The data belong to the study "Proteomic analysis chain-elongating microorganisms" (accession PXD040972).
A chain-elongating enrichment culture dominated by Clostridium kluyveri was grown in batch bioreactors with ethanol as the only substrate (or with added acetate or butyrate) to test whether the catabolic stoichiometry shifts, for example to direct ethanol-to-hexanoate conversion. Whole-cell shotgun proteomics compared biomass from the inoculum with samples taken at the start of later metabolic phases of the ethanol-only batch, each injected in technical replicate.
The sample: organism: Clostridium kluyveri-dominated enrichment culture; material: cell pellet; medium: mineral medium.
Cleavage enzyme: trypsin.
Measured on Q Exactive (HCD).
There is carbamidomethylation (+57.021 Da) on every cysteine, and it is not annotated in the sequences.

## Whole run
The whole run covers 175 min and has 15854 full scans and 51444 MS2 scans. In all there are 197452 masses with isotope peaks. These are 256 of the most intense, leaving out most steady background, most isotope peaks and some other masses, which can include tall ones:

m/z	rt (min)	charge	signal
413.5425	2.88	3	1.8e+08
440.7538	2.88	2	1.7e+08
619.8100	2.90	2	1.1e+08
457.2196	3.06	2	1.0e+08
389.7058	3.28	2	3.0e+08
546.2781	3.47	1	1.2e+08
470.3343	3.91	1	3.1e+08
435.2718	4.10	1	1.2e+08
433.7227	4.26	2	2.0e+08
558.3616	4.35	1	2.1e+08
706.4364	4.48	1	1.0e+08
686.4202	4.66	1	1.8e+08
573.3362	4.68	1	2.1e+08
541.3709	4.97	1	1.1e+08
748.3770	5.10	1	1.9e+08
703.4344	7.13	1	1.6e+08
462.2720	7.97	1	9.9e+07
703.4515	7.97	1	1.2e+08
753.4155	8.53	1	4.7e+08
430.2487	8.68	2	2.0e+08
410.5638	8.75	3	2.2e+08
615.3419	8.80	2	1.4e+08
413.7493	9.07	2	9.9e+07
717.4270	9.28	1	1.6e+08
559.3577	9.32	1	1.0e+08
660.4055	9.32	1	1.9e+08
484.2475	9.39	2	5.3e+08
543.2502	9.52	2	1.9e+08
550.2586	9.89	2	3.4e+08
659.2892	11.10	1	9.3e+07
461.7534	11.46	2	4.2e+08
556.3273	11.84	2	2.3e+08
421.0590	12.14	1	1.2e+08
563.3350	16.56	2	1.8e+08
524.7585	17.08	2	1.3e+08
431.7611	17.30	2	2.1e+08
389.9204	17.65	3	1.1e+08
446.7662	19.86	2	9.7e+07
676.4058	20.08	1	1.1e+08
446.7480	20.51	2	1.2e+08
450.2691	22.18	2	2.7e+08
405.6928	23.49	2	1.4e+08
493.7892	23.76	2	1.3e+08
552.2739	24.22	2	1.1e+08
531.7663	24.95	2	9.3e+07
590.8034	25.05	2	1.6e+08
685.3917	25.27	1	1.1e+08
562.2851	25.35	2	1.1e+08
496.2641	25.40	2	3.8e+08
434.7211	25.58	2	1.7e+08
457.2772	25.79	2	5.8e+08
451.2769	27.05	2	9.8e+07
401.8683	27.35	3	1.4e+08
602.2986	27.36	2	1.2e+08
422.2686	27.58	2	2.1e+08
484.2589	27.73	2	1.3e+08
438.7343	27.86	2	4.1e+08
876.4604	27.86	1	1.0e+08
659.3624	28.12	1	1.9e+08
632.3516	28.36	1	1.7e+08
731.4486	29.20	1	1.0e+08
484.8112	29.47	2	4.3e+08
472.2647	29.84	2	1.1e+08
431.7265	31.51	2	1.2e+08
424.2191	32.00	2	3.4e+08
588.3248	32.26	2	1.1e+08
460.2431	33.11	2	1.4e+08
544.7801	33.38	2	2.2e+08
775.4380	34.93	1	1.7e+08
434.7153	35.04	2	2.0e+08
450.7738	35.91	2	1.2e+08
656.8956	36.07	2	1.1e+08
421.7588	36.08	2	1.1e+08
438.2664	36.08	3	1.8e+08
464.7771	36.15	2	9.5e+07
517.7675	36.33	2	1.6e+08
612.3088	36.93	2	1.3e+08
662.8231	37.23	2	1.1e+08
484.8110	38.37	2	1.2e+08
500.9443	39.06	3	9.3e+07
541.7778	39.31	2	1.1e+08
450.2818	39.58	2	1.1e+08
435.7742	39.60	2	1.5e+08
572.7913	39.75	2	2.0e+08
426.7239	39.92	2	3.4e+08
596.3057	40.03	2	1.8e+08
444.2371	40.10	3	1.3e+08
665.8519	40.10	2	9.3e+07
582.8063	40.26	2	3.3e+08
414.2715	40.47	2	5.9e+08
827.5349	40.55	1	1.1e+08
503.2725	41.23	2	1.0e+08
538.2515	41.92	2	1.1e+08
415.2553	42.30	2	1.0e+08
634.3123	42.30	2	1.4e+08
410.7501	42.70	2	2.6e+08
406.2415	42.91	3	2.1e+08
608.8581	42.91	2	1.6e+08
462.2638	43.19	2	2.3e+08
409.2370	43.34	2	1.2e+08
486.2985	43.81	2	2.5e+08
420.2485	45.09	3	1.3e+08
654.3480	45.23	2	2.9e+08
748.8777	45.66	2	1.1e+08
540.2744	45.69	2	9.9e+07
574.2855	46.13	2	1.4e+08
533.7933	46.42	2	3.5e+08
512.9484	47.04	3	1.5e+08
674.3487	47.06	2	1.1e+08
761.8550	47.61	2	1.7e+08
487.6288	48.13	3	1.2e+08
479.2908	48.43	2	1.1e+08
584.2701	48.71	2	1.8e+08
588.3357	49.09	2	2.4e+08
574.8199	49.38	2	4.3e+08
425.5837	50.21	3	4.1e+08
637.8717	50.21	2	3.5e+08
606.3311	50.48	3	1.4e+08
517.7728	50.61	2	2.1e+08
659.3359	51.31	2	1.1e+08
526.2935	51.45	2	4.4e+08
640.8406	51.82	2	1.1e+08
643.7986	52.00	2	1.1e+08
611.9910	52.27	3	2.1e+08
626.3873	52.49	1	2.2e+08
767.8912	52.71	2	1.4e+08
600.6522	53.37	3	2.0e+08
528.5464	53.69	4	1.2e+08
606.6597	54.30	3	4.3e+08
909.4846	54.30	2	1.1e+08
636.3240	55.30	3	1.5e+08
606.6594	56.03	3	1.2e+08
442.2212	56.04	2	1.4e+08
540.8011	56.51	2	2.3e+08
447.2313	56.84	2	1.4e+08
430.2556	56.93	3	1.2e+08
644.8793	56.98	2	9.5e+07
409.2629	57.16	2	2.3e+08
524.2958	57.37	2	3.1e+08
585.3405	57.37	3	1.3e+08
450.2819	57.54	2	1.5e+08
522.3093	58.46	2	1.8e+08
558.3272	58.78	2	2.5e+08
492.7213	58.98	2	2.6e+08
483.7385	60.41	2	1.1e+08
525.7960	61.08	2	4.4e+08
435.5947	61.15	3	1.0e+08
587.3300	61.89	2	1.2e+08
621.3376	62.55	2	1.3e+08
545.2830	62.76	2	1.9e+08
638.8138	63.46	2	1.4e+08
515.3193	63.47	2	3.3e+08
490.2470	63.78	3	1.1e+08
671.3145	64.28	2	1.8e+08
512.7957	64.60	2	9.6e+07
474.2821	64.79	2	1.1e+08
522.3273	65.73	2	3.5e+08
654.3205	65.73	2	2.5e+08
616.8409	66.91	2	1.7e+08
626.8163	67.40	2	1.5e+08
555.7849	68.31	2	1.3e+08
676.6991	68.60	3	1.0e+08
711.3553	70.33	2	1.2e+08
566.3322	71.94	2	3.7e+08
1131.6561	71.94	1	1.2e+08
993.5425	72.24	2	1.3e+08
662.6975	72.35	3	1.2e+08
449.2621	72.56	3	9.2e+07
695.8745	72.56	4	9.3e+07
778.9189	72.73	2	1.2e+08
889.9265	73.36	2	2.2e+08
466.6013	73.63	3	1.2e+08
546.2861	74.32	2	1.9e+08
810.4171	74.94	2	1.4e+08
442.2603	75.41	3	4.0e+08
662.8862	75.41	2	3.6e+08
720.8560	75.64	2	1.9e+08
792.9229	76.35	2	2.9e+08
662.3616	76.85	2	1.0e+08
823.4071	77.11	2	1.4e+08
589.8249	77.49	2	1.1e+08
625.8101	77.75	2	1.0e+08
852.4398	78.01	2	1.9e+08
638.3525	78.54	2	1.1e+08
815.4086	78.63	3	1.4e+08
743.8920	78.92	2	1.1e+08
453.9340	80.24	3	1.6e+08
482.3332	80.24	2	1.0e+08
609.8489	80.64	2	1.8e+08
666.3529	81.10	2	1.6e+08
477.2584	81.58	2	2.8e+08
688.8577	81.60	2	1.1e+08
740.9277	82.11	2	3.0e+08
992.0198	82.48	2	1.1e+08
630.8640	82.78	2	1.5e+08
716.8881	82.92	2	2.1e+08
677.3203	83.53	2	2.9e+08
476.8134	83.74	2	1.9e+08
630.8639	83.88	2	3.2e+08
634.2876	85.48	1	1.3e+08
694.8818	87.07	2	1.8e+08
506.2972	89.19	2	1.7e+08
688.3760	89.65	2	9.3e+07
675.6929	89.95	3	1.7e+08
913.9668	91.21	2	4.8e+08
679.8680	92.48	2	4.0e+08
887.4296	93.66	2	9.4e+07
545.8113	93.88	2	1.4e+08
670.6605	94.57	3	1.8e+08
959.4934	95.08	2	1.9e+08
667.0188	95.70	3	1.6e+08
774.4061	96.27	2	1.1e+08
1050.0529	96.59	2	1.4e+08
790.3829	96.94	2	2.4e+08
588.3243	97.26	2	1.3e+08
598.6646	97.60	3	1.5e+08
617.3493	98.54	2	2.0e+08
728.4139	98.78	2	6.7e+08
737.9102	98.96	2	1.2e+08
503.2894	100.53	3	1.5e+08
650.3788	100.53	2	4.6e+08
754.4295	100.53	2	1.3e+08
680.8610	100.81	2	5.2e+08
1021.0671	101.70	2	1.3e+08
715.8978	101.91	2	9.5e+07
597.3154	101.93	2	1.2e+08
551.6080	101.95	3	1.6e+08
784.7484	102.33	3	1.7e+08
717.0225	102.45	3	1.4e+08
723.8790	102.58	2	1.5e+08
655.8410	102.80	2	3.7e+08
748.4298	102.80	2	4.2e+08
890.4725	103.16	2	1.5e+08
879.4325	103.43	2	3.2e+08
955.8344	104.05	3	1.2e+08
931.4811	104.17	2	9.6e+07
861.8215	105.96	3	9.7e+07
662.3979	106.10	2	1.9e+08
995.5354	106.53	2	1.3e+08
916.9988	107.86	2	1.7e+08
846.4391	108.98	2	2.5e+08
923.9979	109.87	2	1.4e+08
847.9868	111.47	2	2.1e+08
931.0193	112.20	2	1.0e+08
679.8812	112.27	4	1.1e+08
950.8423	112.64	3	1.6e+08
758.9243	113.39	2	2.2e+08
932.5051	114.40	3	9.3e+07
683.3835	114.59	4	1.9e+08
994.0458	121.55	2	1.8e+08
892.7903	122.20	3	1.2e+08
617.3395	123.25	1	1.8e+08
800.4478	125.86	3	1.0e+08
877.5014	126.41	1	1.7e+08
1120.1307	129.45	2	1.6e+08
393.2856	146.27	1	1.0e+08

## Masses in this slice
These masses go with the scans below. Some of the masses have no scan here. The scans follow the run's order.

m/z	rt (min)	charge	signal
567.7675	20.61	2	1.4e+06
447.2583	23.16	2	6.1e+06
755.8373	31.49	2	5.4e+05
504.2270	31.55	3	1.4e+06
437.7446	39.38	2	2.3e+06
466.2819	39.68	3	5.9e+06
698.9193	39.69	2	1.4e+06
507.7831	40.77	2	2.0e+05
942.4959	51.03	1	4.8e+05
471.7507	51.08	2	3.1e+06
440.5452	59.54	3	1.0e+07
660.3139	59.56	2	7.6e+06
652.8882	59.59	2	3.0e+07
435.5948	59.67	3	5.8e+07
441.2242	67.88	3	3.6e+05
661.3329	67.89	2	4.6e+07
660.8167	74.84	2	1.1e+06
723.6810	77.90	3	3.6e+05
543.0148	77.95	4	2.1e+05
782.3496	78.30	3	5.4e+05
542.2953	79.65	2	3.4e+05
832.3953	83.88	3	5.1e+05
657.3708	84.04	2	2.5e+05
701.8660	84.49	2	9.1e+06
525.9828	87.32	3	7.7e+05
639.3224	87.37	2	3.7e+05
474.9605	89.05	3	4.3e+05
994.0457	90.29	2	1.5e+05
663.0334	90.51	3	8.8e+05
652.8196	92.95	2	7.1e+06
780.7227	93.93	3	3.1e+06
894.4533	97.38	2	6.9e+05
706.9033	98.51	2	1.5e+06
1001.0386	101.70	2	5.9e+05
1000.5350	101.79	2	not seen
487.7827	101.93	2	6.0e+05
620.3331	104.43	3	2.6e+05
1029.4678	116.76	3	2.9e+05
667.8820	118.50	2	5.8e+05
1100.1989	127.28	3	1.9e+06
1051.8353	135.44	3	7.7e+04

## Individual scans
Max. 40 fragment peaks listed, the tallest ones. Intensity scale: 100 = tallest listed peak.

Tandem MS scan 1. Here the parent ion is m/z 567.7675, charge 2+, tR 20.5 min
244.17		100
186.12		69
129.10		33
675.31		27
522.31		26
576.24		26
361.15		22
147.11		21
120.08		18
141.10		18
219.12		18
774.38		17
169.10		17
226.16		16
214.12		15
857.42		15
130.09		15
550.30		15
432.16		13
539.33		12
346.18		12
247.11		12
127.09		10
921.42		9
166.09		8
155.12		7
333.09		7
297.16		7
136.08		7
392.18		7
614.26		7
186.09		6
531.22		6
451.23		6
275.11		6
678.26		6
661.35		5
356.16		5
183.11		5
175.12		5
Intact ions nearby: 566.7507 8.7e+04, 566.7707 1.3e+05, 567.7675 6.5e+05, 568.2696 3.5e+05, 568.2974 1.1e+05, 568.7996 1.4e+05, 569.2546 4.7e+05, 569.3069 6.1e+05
Proposed sequence: NVM[Oxidation]VVGCDPK, probability 99%
Identified fragments:
  147.11 y1
  244.17 y2
  576.24 y5
  675.31 y6
  774.38 y7
  921.42 y8
  214.12 b2
  361.15 b3
  129.10 y1-H2O
  130.09 y1-NH3
  226.16 y2-H2O
  857.42 y8-CH4SO
  297.16 b3-CH4SO
  186.12 a2
  219.12 int VM[Oxidation]-CO
  247.11 int VM[Oxidation]
  333.09 int GCD
  346.18 int VM[Oxidation]V
  432.16 int VGCD

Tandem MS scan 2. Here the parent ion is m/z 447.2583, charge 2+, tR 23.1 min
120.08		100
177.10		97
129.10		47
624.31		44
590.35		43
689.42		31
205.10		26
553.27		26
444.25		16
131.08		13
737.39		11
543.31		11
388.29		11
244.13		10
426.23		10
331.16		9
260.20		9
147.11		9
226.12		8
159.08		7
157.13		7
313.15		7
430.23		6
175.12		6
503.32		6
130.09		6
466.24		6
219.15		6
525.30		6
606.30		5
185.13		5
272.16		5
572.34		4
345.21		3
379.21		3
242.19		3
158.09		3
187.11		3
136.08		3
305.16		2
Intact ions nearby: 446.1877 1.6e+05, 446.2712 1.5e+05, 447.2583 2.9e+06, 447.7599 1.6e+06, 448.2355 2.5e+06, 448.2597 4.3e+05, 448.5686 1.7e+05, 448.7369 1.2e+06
Proposed sequence: GFVSDKLK, probability 99%
Identified fragments:
  147.11 y1
  260.20 y2
  388.29 y3
  503.32 y4
  590.35 y5
  689.42 y6
  345.21 y6^2+
  205.10 b2
  129.10 y1-H2O
  130.09 y1-NH3
  242.19 y2-H2O
  572.34 y5-H2O
  177.10 a2
  187.11 int VS
  244.13 int DK
  313.15 int SDK-H2O
  331.16 int SDK
  430.23 int VSDK
  444.25 int SDKL
  120.08 F immonium

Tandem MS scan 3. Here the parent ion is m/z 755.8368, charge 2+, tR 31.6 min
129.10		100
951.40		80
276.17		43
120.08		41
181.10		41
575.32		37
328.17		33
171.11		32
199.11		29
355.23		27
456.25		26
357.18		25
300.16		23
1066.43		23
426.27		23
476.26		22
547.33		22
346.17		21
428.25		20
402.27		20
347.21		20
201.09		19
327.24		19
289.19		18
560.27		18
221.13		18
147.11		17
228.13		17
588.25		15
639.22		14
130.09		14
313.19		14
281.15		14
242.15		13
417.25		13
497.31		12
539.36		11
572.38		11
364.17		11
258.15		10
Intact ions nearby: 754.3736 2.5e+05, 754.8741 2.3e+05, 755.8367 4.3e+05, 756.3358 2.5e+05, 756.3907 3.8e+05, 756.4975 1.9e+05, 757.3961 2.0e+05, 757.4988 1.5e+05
Proposed sequence: PTFVDPSKCDGCK, probability 99%
Identified fragments:
  147.11 y1
  364.17 y3
  639.22 y5
  951.40 y8
  1066.43 y9
  199.11 b2
  346.17 b3
  560.27 b5
  129.10 y1-H2O
  130.09 y1-NH3
  181.10 b2-H2O
  328.17 b3-H2O
  171.11 a2
  313.19 int PSK
  588.25 int PSKCD
  120.08 F immonium

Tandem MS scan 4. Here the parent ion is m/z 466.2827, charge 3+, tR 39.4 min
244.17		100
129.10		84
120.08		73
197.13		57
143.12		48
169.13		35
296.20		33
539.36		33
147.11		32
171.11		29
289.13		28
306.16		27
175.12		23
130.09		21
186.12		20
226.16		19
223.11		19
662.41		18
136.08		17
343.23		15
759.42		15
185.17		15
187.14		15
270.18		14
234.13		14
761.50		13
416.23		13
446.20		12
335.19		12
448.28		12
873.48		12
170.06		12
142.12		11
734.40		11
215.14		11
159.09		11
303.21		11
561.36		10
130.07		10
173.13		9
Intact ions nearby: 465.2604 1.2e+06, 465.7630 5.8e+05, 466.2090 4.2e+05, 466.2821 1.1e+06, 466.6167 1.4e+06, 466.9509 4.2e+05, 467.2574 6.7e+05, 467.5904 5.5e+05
Proposed sequence: GKKPSFNVPVVPK, probability 99%
Identified fragments:
  147.11 y1
  244.17 y2
  343.23 y3
  539.36 y5
  270.18 y5^2+
  186.12 b2
  759.42 b7
  129.10 y1-H2O
  130.09 y1-NH3
  226.16 y2-H2O
  296.20 int VPV
  446.20 int PSFN
  120.08 F immonium

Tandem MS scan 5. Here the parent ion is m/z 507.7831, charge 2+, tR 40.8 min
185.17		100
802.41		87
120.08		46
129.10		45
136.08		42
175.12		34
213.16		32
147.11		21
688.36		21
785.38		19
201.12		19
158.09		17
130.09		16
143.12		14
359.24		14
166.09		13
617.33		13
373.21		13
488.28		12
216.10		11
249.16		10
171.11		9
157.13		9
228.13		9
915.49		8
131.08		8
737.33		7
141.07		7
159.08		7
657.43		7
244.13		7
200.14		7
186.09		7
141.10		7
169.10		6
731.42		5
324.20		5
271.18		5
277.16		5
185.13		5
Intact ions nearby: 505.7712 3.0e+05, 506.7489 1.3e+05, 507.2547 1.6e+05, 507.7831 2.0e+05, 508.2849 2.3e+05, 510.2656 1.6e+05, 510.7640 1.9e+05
Proposed sequence: VINAEEALR, probability 99%
Identified fragments:
  175.12 y1
  359.24 y3
  488.28 y4
  617.33 y5
  688.36 y6
  802.41 y7
  915.49 y8
  213.16 b2
  158.09 y1-NH3
  271.18 y2-NH3
  785.38 y7-NH3
  185.17 a2
  157.13 int AL-CO
  185.13 int AL
  186.09 int NA
  200.14 int IN-CO
  228.13 int IN

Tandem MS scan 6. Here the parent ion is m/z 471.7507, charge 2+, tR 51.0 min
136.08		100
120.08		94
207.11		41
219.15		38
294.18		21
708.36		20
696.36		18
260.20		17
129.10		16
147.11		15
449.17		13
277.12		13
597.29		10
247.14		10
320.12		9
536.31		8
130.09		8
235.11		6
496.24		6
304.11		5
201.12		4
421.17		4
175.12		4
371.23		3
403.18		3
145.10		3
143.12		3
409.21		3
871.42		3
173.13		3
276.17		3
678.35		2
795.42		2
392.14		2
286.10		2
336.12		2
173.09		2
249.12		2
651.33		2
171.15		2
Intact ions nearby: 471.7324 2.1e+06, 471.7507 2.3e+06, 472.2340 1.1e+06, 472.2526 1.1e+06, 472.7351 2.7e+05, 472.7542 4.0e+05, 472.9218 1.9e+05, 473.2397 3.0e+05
Proposed sequence: FVVTSDFK, probability 99%
Identified fragments:
  147.11 y1
  294.18 y2
  409.21 y3
  496.24 y4
  597.29 y5
  696.36 y6
  795.42 y7
  247.14 b2
  129.10 y1-H2O
  130.09 y1-NH3
  276.17 y2-H2O
  678.35 y6-H2O
  219.15 a2
  173.13 int VT-CO
  201.12 int VT
  286.10 int TSD-H2O
  304.11 int TSD
  403.18 int VTSD
  120.08 F immonium
Probably mixed in: AYGDFEIK, charge 2, m/z 471.73; its peaks: b2 235.11, y2 260.20, y4 536.31, y5 651.33, y6 708.36, y7 871.42

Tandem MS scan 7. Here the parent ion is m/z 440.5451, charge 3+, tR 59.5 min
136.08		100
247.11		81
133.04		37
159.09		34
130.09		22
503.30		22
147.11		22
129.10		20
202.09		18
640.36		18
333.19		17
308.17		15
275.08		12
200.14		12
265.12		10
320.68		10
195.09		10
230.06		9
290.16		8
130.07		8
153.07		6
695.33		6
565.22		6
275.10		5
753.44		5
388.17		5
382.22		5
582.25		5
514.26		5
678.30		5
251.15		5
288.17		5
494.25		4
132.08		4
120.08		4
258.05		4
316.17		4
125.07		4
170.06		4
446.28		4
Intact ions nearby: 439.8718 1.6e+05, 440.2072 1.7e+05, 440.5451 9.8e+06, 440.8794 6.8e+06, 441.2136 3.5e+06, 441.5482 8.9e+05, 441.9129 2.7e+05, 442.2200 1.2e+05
Proposed sequence: EYCNLHGLWK, probability 99%
Identified fragments:
  147.11 y1
  333.19 y2
  446.28 y3
  503.30 y4
  640.36 y5
  320.68 y5^2+
  753.44 y6
  514.26 y8^2+
  129.10 y1-H2O
  130.09 y1-NH3
  316.17 y2-NH3
  275.10 b2-H2O
  265.12 a2
  195.09 int HG
  251.15 int LH
  275.08 int CN
  308.17 int LHG
  388.17 int CNL
  494.25 int HGLW
  133.04 C(cam) immonium
  136.08 Y immonium
  159.09 W immonium

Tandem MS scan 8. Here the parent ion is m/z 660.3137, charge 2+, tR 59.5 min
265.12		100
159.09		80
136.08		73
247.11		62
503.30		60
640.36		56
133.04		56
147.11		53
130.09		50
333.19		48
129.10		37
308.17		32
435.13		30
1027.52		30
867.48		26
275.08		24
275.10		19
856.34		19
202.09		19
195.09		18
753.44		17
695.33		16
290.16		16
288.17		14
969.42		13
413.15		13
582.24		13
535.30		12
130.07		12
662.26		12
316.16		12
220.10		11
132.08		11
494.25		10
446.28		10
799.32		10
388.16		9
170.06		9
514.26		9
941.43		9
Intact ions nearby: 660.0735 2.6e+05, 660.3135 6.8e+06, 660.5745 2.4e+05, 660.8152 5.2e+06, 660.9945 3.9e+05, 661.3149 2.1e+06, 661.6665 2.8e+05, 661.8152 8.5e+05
The same neutral mass as scan 7, at another charge and at about the same time. Recurring here: scan 7's y1, y2, y3, y4, y5, y6 and y8^2+.
Proposed sequence: EYCNLHGLWK, probability 99%
Identified fragments:
  147.11 y1
  333.19 y2
  446.28 y3
  503.30 y4
  640.36 y5
  753.44 y6
  867.48 y7
  1027.52 y8
  514.26 y8^2+
  129.10 y1-H2O
  130.09 y1-NH3
  316.16 y2-NH3
  275.10 b2-H2O
  435.13 b3-H2O
  662.26 b5-H2O
  799.32 b6-H2O
  856.34 b7-H2O
  969.42 b8-H2O
  265.12 a2
  195.09 int HG
  275.08 int CN
  308.17 int LHG
  388.16 int CNL
  494.25 int HGLW
  133.04 C(cam) immonium
  136.08 Y immonium
  159.09 W immonium

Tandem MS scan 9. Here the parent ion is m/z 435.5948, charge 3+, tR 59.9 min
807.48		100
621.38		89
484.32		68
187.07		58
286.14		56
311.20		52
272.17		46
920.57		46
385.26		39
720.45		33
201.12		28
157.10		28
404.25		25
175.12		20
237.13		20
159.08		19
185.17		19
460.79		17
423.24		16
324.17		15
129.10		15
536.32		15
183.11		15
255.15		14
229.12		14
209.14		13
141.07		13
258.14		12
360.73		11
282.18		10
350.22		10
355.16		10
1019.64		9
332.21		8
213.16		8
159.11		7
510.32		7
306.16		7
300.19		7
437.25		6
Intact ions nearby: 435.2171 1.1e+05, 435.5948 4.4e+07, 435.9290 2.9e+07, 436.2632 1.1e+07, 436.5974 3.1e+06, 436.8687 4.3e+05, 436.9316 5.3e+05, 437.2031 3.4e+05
Proposed sequence: VGEVISVHVIPR, probability 95%
Identified fragments:
  175.12 y1
  272.17 y2
  385.26 y3
  484.32 y4
  621.38 y5
  311.20 y5^2+
  720.45 y6
  360.73 y6^2+
  807.48 y7
  404.25 y7^2+
  920.57 y8
  460.79 y8^2+
  1019.64 y9
  510.32 y9^2+
  157.10 b2
  286.14 b3
  255.15 y2-NH3
  129.10 a2
  258.14 a3
  159.08 int GE-CO
  183.11 int IS-H2O
  185.17 int VI-CO
  187.07 int GE
  201.12 int IS
  209.14 int VH-CO
  213.16 int VI
  229.12 int EV
  237.13 int VH
  282.18 int VIS-H2O
  300.19 int VIS
  306.16 int SVH-H2O
  324.17 int SVH
  350.22 int HVI
  423.24 int SVHV
  437.25 int ISVH

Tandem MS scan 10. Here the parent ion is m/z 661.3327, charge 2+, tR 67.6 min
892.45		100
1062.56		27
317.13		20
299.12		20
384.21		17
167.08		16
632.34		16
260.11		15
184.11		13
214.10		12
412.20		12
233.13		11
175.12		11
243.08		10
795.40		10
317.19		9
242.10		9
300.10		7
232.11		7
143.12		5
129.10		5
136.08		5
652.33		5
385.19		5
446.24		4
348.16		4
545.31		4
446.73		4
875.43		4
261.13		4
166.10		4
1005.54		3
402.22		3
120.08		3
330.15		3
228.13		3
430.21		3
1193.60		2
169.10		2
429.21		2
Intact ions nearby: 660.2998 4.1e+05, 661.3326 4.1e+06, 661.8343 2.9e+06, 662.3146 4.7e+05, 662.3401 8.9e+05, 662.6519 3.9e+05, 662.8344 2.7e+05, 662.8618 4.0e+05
Proposed sequence: QMGLPYSVEAAR, probability 99%
Identified fragments:
  175.12 y1
  317.19 y3
  446.24 y4
  545.31 y5
  632.34 y6
  795.40 y7
  892.45 y8
  446.73 y8^2+
  1005.54 y9
  1062.56 y10
  1193.60 y11
  260.11 b2
  317.13 b3
  430.21 b4
  429.21 y4-NH3
  875.43 y8-NH3
  242.10 b2-H2O
  243.08 b2-NH3
  299.12 b3-H2O
  300.10 b3-NH3
  412.20 b4-H2O
  232.11 a2
  402.22 a4
  652.33 precursor-H2O^2+
  330.15 int PYS-H2O
  348.16 int PYS
  136.08 Y immonium

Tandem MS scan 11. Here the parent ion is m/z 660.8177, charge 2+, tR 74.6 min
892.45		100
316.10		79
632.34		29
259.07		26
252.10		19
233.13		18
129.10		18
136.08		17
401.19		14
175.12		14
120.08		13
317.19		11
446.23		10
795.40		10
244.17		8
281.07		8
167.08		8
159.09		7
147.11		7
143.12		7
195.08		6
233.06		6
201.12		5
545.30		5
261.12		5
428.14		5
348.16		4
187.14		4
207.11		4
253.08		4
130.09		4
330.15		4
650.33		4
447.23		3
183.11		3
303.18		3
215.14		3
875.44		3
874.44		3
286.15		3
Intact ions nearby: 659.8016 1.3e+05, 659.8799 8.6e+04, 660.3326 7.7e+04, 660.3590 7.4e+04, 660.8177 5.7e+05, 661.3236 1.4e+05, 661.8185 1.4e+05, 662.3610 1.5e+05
Against scan 10, this peptide measures about 1.03 Da lighter. The peaks in common include scan 10's y1, y3, y4, y5, y6, y7 and y8. Moved by the same mass: scan 10's b2 to 259.07, b3 to 316.10.
Proposed sequence: [Gln->pyro-Glu]-QM[Oxidation]GLPYSVEAAR, probability 99%
Identified fragments:
  175.12 y1
  317.19 y3
  446.23 y4
  545.30 y5
  632.34 y6
  795.40 y7
  892.45 y8
  259.07 b2
  316.10 b3
  874.44 y8-H2O
  195.08 b2-CH4SO
  252.10 b3-CH4SO
  233.13 int PY-CO
  261.12 int PY
  330.15 int PYS-H2O
  348.16 int PYS
  136.08 Y immonium
  875.44 y8-H2O isotope

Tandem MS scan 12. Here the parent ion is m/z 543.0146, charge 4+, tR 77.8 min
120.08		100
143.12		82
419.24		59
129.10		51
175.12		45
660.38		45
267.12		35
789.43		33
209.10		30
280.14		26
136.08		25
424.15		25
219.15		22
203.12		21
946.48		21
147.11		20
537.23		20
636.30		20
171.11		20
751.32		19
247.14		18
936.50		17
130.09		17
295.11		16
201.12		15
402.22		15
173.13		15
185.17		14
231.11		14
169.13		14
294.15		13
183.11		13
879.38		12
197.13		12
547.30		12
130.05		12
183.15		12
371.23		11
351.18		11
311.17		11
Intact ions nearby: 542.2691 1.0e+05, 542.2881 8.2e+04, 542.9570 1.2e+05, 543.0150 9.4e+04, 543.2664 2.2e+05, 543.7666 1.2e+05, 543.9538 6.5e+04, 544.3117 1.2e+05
Proposed sequence: AVAAHALSIFGDHQDVMACR, probability 90%
Identified fragments:
  175.12 y1
  537.23 y4
  636.30 y5
  751.32 y6
  879.38 y7
  171.11 b2
  143.12 a2
  280.14 int AAH
  351.18 int AAHA
  120.08 F immonium

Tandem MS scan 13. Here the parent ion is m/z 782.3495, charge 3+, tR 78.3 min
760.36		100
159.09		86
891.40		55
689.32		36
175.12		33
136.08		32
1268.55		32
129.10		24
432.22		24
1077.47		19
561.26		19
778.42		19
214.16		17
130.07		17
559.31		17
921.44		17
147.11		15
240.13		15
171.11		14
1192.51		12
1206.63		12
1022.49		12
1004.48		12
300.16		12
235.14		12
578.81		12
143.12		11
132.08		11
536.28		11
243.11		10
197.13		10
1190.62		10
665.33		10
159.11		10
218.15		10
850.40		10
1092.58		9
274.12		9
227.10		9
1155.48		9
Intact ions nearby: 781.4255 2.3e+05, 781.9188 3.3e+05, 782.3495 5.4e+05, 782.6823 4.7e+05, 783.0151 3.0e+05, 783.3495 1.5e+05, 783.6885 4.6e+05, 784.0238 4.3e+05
Proposed sequence: IGEVHEGQATMDWMAQEQER, probability 99%
Identified fragments:
  175.12 y1
  432.22 y3
  561.26 y4
  689.32 y5
  760.36 y6
  891.40 y7
  1192.51 y9
  171.11 b2
  300.16 b3
  536.28 b5
  665.33 b6
  850.40 b8
  921.44 b9
  1022.49 b10
  1268.55 b12
  1004.48 b10-H2O
  143.12 a2
  159.09 W immonium

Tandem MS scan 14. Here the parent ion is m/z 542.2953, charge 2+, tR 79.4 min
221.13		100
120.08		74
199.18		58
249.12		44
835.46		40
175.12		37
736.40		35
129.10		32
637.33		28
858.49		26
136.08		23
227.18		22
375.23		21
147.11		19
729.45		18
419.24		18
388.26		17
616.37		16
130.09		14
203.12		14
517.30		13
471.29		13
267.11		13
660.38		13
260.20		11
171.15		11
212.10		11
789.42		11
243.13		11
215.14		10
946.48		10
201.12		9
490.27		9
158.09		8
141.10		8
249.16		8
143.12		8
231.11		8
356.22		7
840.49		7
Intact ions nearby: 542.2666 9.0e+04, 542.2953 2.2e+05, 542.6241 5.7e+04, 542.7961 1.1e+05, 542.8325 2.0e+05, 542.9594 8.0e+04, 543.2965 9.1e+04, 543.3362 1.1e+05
Proposed sequence: TFVVFDTVR, probability 99%
Identified fragments:
  175.12 y1
  375.23 y3
  490.27 y4
  637.33 y5
  736.40 y6
  835.46 y7
  249.12 b2
  158.09 y1-NH3
  231.11 b2-H2O
  221.13 a2
  201.12 int TV
  120.08 F immonium
Probably mixed in: IIEIVEGALK, charge 2, m/z 542.83; its peaks: y1 147.11, b2 227.18, y2 260.20, b3 356.22, y4 388.26, y5 517.30, y6 616.37, y7 729.45, y8 858.49

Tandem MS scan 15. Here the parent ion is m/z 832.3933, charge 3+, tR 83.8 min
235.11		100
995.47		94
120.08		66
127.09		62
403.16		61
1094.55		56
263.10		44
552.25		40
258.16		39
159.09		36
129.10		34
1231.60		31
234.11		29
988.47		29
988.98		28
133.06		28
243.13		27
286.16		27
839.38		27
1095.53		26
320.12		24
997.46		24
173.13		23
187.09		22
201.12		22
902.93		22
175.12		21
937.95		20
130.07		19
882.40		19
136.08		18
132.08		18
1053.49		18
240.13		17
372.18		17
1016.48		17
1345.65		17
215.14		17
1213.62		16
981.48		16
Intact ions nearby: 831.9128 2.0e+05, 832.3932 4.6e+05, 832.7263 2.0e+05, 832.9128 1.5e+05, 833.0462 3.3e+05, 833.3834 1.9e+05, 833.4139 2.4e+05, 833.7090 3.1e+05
Proposed sequence: DFGTVTAGSSNINHVGVCYNNLR, probability 90%
Identified fragments:
  175.12 y1
  839.38 y6
  995.47 y8
  1094.55 y9
  1231.60 y10
  1345.65 y11
  937.95 y17^2+
  988.47 y18^2+
  263.10 b2
  320.12 b3
  403.16 b4-H2O
  235.11 a2
  173.13 int TV-CO
  201.12 int TV
  120.08 F immonium
  136.08 Y immonium

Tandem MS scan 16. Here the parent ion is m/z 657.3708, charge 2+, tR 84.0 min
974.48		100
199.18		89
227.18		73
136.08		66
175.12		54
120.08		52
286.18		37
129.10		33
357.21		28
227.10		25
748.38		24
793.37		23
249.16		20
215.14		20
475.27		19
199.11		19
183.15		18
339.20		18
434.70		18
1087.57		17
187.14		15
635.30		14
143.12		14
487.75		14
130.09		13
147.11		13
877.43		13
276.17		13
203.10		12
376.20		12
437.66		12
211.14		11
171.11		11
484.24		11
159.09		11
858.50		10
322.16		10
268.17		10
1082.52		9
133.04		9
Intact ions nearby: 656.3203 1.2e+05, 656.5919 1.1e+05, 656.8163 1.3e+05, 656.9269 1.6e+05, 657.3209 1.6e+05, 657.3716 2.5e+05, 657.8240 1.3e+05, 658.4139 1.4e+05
Proposed sequence: LIIPELTEETR, probability 99%
Identified fragments:
  175.12 y1
  276.17 y2
  635.30 y5
  748.38 y6
  877.43 y7
  974.48 y8
  487.75 y8^2+
  1087.57 y9
  227.18 b2
  199.18 a2
  183.15 int IP-CO
  187.14 int LT-CO
  199.11 int PE-CO
  211.14 int IP
  215.14 int LT
  227.10 int PE

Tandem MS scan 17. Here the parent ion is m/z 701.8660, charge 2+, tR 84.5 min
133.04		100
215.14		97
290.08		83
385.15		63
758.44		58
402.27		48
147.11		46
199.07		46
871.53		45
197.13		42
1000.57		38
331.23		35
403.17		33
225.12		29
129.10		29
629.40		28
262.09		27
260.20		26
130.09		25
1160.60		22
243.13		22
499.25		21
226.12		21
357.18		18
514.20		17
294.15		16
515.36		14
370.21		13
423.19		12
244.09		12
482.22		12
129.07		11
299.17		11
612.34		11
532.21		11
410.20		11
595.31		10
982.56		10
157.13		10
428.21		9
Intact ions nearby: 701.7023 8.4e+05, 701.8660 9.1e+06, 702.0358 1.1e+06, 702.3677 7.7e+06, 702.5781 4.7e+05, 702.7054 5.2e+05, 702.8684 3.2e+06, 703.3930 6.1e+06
Proposed sequence: ELCEIENIAAIK, probability 99%
Identified fragments:
  147.11 y1
  260.20 y2
  331.23 y3
  402.27 y4
  515.36 y5
  629.40 y6
  758.44 y7
  871.53 y8
  1000.57 y9
  1160.60 y10
  243.13 b2
  403.17 b3
  532.21 b4
  129.10 y1-H2O
  130.09 y1-NH3
  982.56 y9-H2O
  225.12 b2-H2O
  385.15 b3-H2O
  514.20 b4-H2O
  215.14 a2
  244.09 int EN
  262.09 int CE-CO
  290.08 int CE
  299.17 int NIA
  357.18 int IEN
  370.21 int NIAA
  428.21 int ENIA
  133.04 C(cam) immonium

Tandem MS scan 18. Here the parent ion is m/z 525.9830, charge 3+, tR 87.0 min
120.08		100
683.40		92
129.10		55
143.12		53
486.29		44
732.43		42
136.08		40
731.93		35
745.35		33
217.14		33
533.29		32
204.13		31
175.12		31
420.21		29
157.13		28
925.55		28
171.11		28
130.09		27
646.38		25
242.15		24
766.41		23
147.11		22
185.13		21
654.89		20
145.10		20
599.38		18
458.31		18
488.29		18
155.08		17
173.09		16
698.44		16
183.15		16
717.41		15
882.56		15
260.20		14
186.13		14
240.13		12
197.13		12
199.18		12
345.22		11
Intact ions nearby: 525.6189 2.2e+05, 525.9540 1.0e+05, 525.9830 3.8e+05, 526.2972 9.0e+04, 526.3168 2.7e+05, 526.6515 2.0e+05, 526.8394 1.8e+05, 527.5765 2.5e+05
Proposed sequence: LPGNLRPEAGLLGIR, probability 99%
Identified fragments:
  175.12 y1
  345.22 y3
  458.31 y4
  925.55 y9
  654.89 y12^2+
  683.40 y13^2+
  731.93 y14^2+
  488.29 y14^3+
  646.38 y12-NH3^2+
  183.15 a2
  242.15 int AGL
  732.43 y14^2+ isotope
Probably mixed in: KEMLQDIAILTDGK, charge 3, m/z 525.62; its peaks: y1 147.11, y2 204.13, y4 420.21, y5 533.29, y7 717.41, b6 745.35

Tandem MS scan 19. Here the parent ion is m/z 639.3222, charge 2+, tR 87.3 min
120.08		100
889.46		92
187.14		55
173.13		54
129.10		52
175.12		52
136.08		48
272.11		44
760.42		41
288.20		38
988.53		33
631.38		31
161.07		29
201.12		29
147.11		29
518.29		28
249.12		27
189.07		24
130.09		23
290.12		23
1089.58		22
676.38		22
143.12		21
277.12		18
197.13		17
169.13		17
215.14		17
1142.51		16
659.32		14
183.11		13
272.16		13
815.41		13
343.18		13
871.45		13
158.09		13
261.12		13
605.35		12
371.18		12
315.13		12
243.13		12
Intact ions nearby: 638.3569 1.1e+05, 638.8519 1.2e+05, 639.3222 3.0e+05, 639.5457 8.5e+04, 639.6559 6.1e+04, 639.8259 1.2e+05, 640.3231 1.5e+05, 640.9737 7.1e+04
Proposed sequence: GMTVEELTELR, probability 99%
Identified fragments:
  175.12 y1
  288.20 y2
  518.29 y4
  631.38 y5
  760.42 y6
  889.46 y7
  988.53 y8
  1089.58 y9
  189.07 b2
  290.12 b3
  158.09 y1-NH3
  871.45 y7-H2O
  272.11 b3-H2O
  371.18 b4-H2O
  161.07 a2
  173.13 int TV-CO
  183.11 int TV-H2O
  187.14 int LT-CO
  197.13 int LT-H2O
  201.12 int TV
  215.14 int LT
  243.13 int EL

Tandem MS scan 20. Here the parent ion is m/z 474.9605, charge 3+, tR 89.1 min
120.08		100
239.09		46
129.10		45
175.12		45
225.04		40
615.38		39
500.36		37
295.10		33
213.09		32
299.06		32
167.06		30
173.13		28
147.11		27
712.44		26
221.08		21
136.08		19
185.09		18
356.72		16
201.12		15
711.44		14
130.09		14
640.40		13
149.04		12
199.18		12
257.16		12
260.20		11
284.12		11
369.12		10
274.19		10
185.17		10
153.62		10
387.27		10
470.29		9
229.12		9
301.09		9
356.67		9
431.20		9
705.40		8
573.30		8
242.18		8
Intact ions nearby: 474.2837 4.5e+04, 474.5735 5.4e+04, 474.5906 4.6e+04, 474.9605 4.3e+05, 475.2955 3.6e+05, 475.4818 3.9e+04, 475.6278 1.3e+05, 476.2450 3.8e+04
Proposed sequence: KLLDLGAPDIIVR, probability 99%
Identified fragments:
  175.12 y1
  274.19 y2
  387.27 y3
  500.36 y4
  615.38 y5
  712.44 y6
  356.72 y6^2+
  242.18 b2
  470.29 b4
  640.40 b6
  711.44 b7
  257.16 y2-NH3
  284.12 int APD

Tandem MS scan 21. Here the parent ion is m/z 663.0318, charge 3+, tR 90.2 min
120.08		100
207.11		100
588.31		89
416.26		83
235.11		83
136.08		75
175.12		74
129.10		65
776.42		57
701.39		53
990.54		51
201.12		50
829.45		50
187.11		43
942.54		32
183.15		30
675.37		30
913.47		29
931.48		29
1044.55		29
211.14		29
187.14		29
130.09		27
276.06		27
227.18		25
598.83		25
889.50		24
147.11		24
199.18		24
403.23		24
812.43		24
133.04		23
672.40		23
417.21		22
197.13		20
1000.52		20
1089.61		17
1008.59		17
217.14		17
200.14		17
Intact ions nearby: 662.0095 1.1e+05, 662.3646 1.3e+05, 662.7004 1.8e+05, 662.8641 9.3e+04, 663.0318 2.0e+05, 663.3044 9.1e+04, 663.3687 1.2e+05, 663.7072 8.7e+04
Proposed sequence: KIETVDSGTIIQIGDGIAR with an M+1 precursor, probability 90%
Identified fragments:
  175.12 y1
  416.26 y4
  588.31 y6
  701.39 y7
  829.45 y8
  942.54 y9
  931.48 b9
  1044.55 b10
  913.47 b9-H2O

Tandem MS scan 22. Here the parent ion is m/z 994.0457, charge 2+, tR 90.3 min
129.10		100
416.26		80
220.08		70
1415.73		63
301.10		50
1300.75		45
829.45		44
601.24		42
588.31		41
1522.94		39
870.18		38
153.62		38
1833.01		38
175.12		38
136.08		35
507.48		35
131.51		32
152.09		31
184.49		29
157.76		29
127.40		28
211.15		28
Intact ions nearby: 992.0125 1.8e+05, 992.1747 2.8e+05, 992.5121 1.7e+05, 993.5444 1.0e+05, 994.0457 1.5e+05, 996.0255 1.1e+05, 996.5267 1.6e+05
Proposed sequence: KIETVDSGTIIQIGDGIAR with an M+1 precursor, probability 90%
Identified fragments:
  175.12 y1
  416.26 y4
  588.31 y6
  829.45 y8
  1300.75 y13
  1415.73 y14

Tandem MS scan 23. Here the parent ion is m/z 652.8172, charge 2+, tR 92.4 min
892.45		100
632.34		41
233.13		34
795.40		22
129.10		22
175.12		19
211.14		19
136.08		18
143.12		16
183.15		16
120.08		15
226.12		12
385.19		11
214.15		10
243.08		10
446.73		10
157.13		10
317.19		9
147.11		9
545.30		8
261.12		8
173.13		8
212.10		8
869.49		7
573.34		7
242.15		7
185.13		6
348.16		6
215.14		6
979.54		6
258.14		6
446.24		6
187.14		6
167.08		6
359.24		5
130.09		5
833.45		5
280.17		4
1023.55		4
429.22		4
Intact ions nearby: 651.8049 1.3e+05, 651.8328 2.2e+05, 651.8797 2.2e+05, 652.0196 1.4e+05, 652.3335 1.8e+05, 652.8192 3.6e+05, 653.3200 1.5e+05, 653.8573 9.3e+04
Against scan 11, the neutral mass is about 16.00 Da lighter. Recurring here: scan 11's y1, y3, y4, y5, y6, y7 and y8. Shifted by that mass: that scan's b2 to 243.08.
Proposed sequence: [Gln->pyro-Glu]-QMGLPYSVEAAR, probability 99%
Identified fragments:
  175.12 y1
  317.19 y3
  446.24 y4
  545.30 y5
  632.34 y6
  795.40 y7
  892.45 y8
  446.73 y8^2+
  243.08 b2
  183.15 int LP-CO
  211.14 int LP
  233.13 int PY-CO
  261.12 int PY
  348.16 int PYS
  136.08 Y immonium

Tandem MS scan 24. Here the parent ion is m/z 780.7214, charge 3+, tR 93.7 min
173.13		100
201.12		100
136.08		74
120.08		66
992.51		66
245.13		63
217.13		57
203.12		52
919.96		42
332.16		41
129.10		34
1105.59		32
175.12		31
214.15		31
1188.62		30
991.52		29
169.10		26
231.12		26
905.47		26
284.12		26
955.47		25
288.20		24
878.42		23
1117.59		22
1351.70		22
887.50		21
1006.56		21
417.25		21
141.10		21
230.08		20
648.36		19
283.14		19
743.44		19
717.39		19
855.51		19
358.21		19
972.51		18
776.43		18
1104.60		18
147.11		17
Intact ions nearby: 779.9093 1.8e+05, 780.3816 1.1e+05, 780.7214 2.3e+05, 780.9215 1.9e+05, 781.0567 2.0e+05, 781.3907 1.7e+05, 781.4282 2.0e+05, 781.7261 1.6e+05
Proposed sequence: TVMVAPADGFYATEGLGKDEIR, probability 99%
Identified fragments:
  175.12 y1
  288.20 y2
  417.25 y3
  717.39 y6
  887.50 y8
  1117.59 y10
  1188.62 y11
  1351.70 y12
  919.96 y17^2+
  955.47 y18^2+
  201.12 b2
  332.16 b3
  173.13 a2
  141.10 int AP-CO
  169.10 int AP
  203.12 int VM-CO
  231.12 int VM
  284.12 int PAD
  120.08 F immonium
  136.08 Y immonium

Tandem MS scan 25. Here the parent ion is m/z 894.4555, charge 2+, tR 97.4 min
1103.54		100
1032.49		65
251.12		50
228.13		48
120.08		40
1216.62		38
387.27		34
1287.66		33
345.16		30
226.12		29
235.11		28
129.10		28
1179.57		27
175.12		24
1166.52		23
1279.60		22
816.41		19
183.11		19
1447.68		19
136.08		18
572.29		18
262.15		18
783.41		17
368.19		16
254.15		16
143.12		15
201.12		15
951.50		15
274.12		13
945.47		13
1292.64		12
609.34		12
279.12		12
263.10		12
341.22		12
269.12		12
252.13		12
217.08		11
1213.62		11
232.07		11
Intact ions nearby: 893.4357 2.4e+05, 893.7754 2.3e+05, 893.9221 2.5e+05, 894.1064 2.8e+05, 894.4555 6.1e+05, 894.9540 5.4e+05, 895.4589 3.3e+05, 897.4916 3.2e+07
Proposed sequence: AGVLCAIASEENADIVR, probability 99%
Identified fragments:
  175.12 y1
  387.27 y3
  816.41 y7
  945.47 y8
  1032.49 y9
  1103.54 y10
  1216.62 y11
  1287.66 y12
  1447.68 y13
  228.13 b3
  341.22 b4
  572.29 b6
  217.08 int SE
  232.07 int CA
  274.12 int LC
  345.16 int LCA

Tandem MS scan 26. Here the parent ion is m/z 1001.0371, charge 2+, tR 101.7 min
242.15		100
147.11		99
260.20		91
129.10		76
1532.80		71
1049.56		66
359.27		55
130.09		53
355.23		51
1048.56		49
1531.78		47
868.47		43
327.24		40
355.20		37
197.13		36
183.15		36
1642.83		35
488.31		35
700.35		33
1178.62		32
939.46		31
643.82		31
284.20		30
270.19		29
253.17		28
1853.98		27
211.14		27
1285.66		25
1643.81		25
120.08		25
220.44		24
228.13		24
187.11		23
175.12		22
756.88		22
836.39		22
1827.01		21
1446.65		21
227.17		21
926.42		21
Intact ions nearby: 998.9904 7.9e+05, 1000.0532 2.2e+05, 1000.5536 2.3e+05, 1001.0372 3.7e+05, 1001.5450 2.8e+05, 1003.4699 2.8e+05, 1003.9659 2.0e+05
Proposed sequence: LRLPLCDMSQANLEVLK with an M+1 precursor, probability 99%
Identified fragments:
  147.11 y1
  260.20 y2
  359.27 y3
  488.31 y4
  270.19 b2
  868.47 b7
  1285.66 b11
  700.35 b12^2+
  756.88 b13^2+
  1853.98 b16
  129.10 y1-H2O
  130.09 y1-NH3
  253.17 b2-NH3

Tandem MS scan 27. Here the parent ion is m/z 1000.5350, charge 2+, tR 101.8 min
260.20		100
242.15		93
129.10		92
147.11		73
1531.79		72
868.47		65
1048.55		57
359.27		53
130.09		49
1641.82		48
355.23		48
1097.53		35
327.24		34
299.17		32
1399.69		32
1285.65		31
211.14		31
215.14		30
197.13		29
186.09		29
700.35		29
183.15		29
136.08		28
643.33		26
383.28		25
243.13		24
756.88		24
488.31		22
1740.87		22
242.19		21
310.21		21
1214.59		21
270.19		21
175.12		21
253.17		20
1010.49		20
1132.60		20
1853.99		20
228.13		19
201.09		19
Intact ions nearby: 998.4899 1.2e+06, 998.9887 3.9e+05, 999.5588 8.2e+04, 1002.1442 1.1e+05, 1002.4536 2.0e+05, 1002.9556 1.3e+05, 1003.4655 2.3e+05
Proposed sequence: LRLPLCDMSQANLEVLK, probability 99%
Identified fragments:
  147.11 y1
  260.20 y2
  359.27 y3
  488.31 y4
  1132.60 y10
  270.19 b2
  383.28 b3
  868.47 b7
  1214.59 b10
  1285.65 b11
  643.33 b11^2+
  1399.69 b12
  700.35 b12^2+
  756.88 b13^2+
  1641.82 b14
  1740.87 b15
  1853.99 b16
  129.10 y1-H2O
  130.09 y1-NH3
  242.19 y2-H2O
  253.17 b2-NH3
  183.15 int LP-CO
  186.09 int AN
  211.14 int LP
  215.14 int LE-CO
  228.13 int NL
  243.13 int LE
  299.17 int ANL

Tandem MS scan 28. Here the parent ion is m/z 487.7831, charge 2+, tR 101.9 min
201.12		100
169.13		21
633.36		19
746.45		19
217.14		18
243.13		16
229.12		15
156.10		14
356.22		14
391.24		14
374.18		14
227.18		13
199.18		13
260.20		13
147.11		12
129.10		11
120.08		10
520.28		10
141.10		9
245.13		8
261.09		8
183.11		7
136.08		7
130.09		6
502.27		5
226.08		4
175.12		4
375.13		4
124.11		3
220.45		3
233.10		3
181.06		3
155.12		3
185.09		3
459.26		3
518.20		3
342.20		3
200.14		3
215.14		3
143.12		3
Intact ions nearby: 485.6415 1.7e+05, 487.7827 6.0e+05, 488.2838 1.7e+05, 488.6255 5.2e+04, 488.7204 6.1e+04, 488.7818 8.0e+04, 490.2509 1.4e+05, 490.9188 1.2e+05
Proposed sequence: DIILEMLK, probability 99%
Identified fragments:
  147.11 y1
  260.20 y2
  391.24 y3
  520.28 y4
  633.36 y5
  746.45 y6
  229.12 b2
  342.20 b3
  129.10 y1-H2O
  130.09 y1-NH3
  502.27 y4-H2O
  201.12 a2
  199.18 int II-CO
  215.14 int LE-CO
  217.14 int ML-CO
  227.18 int II
  233.10 int EM-CO
  243.13 int LE
  245.13 int ML
  261.09 int EM
  356.22 int ILE
  374.18 int LEM

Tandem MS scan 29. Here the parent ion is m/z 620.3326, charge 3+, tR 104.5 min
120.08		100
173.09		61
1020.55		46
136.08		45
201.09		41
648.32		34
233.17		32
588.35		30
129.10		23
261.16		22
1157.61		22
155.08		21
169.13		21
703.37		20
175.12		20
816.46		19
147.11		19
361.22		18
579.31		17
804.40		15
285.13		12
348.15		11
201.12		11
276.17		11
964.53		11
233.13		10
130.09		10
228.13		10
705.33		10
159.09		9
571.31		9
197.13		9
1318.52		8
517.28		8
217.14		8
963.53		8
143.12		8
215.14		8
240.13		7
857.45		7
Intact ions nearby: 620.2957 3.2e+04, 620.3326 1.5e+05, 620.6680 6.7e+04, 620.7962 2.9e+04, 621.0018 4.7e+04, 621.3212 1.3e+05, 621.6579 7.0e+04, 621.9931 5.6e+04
Proposed sequence: AEFLLQHGFIDNIVSR, probability 99%
Identified fragments:
  175.12 y1
  361.22 y3
  588.35 y5
  703.37 y6
  816.46 y7
  963.53 y8
  1020.55 y9
  1157.61 y10
  579.31 y10^2+
  201.09 b2
  348.15 b3
  173.09 a2
  228.13 int NI
  233.17 int FL-CO
  261.16 int FL
  120.08 F immonium

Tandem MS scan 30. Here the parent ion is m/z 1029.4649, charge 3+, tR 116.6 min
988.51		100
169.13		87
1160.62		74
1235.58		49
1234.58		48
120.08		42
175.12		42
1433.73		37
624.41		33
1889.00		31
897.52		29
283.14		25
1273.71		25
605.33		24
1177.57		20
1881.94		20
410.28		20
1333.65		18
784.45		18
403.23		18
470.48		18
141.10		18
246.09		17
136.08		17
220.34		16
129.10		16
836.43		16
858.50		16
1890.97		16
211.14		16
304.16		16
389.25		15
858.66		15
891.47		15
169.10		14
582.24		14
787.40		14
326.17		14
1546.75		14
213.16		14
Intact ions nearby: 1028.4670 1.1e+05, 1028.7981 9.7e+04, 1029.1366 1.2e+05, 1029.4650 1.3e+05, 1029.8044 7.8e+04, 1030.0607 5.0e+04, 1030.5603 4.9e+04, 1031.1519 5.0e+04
Proposed sequence: MNPANAQKLM[Oxidation]NFGMGCVGCPSAQSETLR with an M+1 precursor, probability 30%; or MNPANAQKLMNFGM[Oxidation]GCVGCPSAQSETLR with an M+1 precursor, probability 30%
Identified fragments for the leading candidate:
  175.12 y1
  389.25 y3
  605.33 y5
  988.51 y9
  246.09 b2
  582.24 b6-NH3
  283.14 int NPA
  120.08 F immonium

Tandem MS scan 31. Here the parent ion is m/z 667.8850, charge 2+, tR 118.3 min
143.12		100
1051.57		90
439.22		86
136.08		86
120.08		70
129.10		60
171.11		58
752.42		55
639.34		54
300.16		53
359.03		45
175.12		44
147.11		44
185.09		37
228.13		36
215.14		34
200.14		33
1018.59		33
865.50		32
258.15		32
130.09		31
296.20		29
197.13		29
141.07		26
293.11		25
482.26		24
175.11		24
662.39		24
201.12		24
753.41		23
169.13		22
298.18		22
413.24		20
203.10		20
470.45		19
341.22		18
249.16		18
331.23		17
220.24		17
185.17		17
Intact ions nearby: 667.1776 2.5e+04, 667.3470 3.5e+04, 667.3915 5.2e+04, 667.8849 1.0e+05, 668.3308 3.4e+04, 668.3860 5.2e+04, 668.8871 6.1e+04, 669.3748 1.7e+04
Proposed sequence: no peptide assigned

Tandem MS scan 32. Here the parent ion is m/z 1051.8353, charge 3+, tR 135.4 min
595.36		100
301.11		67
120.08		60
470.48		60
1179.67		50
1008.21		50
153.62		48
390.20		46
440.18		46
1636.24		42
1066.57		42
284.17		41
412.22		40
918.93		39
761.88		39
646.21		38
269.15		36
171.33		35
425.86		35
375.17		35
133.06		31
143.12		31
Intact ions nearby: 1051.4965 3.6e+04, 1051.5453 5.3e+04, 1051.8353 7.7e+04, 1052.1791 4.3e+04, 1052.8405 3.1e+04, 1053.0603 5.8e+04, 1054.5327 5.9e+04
Proposed sequence: QGDVGMVFTSLSSGDMDVFLDGWLPLTHK with an M+1 precursor, probability 55%
Identified fragments:
  284.17 y2
  595.36 y5
  1066.57 y9
  1179.67 y10
  301.11 b3
  440.18 b5-NH3
  120.08 F immonium

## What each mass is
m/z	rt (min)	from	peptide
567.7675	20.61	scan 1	NVM[Oxidation]VVGCDPK
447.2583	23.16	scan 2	GFVSDKLK
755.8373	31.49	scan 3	PTFVDPSKCDGCK
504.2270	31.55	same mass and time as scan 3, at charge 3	PTFVDPSKCDGCK
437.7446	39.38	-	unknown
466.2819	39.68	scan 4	GKKPSFNVPVVPK
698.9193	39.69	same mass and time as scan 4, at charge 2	GKKPSFNVPVVPK
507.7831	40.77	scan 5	VINAEEALR
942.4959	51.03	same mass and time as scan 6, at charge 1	FVVTSDFK
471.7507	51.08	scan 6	FVVTSDFK
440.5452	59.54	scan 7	EYCNLHGLWK
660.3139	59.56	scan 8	EYCNLHGLWK
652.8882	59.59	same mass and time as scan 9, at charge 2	VGEVISVHVIPR
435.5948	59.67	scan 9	VGEVISVHVIPR
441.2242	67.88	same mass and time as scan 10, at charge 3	QMGLPYSVEAAR
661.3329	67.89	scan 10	QMGLPYSVEAAR
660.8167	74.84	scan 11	[Gln->pyro-Glu]-QM[Oxidation]GLPYSVEAAR
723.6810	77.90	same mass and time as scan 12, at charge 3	AVAAHALSIFGDHQDVMACR
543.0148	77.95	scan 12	AVAAHALSIFGDHQDVMACR
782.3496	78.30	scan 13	IGEVHEGQATMDWMAQEQER
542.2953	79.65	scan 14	TFVVFDTVR
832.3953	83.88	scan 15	DFGTVTAGSSNINHVGVCYNNLR
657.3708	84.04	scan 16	LIIPELTEETR
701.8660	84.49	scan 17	ELCEIENIAAIK
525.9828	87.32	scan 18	LPGNLRPEAGLLGIR
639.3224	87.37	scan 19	GMTVEELTELR
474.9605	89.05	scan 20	KLLDLGAPDIIVR
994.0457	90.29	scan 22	KIETVDSGTIIQIGDGIAR with an M+1 precursor
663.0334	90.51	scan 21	KIETVDSGTIIQIGDGIAR with an M+1 precursor
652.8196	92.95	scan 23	[Gln->pyro-Glu]-QMGLPYSVEAAR
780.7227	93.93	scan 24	TVMVAPADGFYATEGLGKDEIR
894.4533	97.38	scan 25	AGVLCAIASEENADIVR
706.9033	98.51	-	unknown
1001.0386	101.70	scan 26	LRLPLCDMSQANLEVLK with an M+1 precursor
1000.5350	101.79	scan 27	LRLPLCDMSQANLEVLK
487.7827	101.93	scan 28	DIILEMLK
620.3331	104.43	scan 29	AEFLLQHGFIDNIVSR
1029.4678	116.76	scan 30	MNPANAQKLM[Oxidation]NFGMGCVGCPSAQSETLR with an M+1 precursor (only a guess)
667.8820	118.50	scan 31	unknown
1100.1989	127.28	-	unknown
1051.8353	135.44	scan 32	QGDVGMVFTSLSSGDMDVFLDGWLPLTHK with an M+1 precursor (uncertain)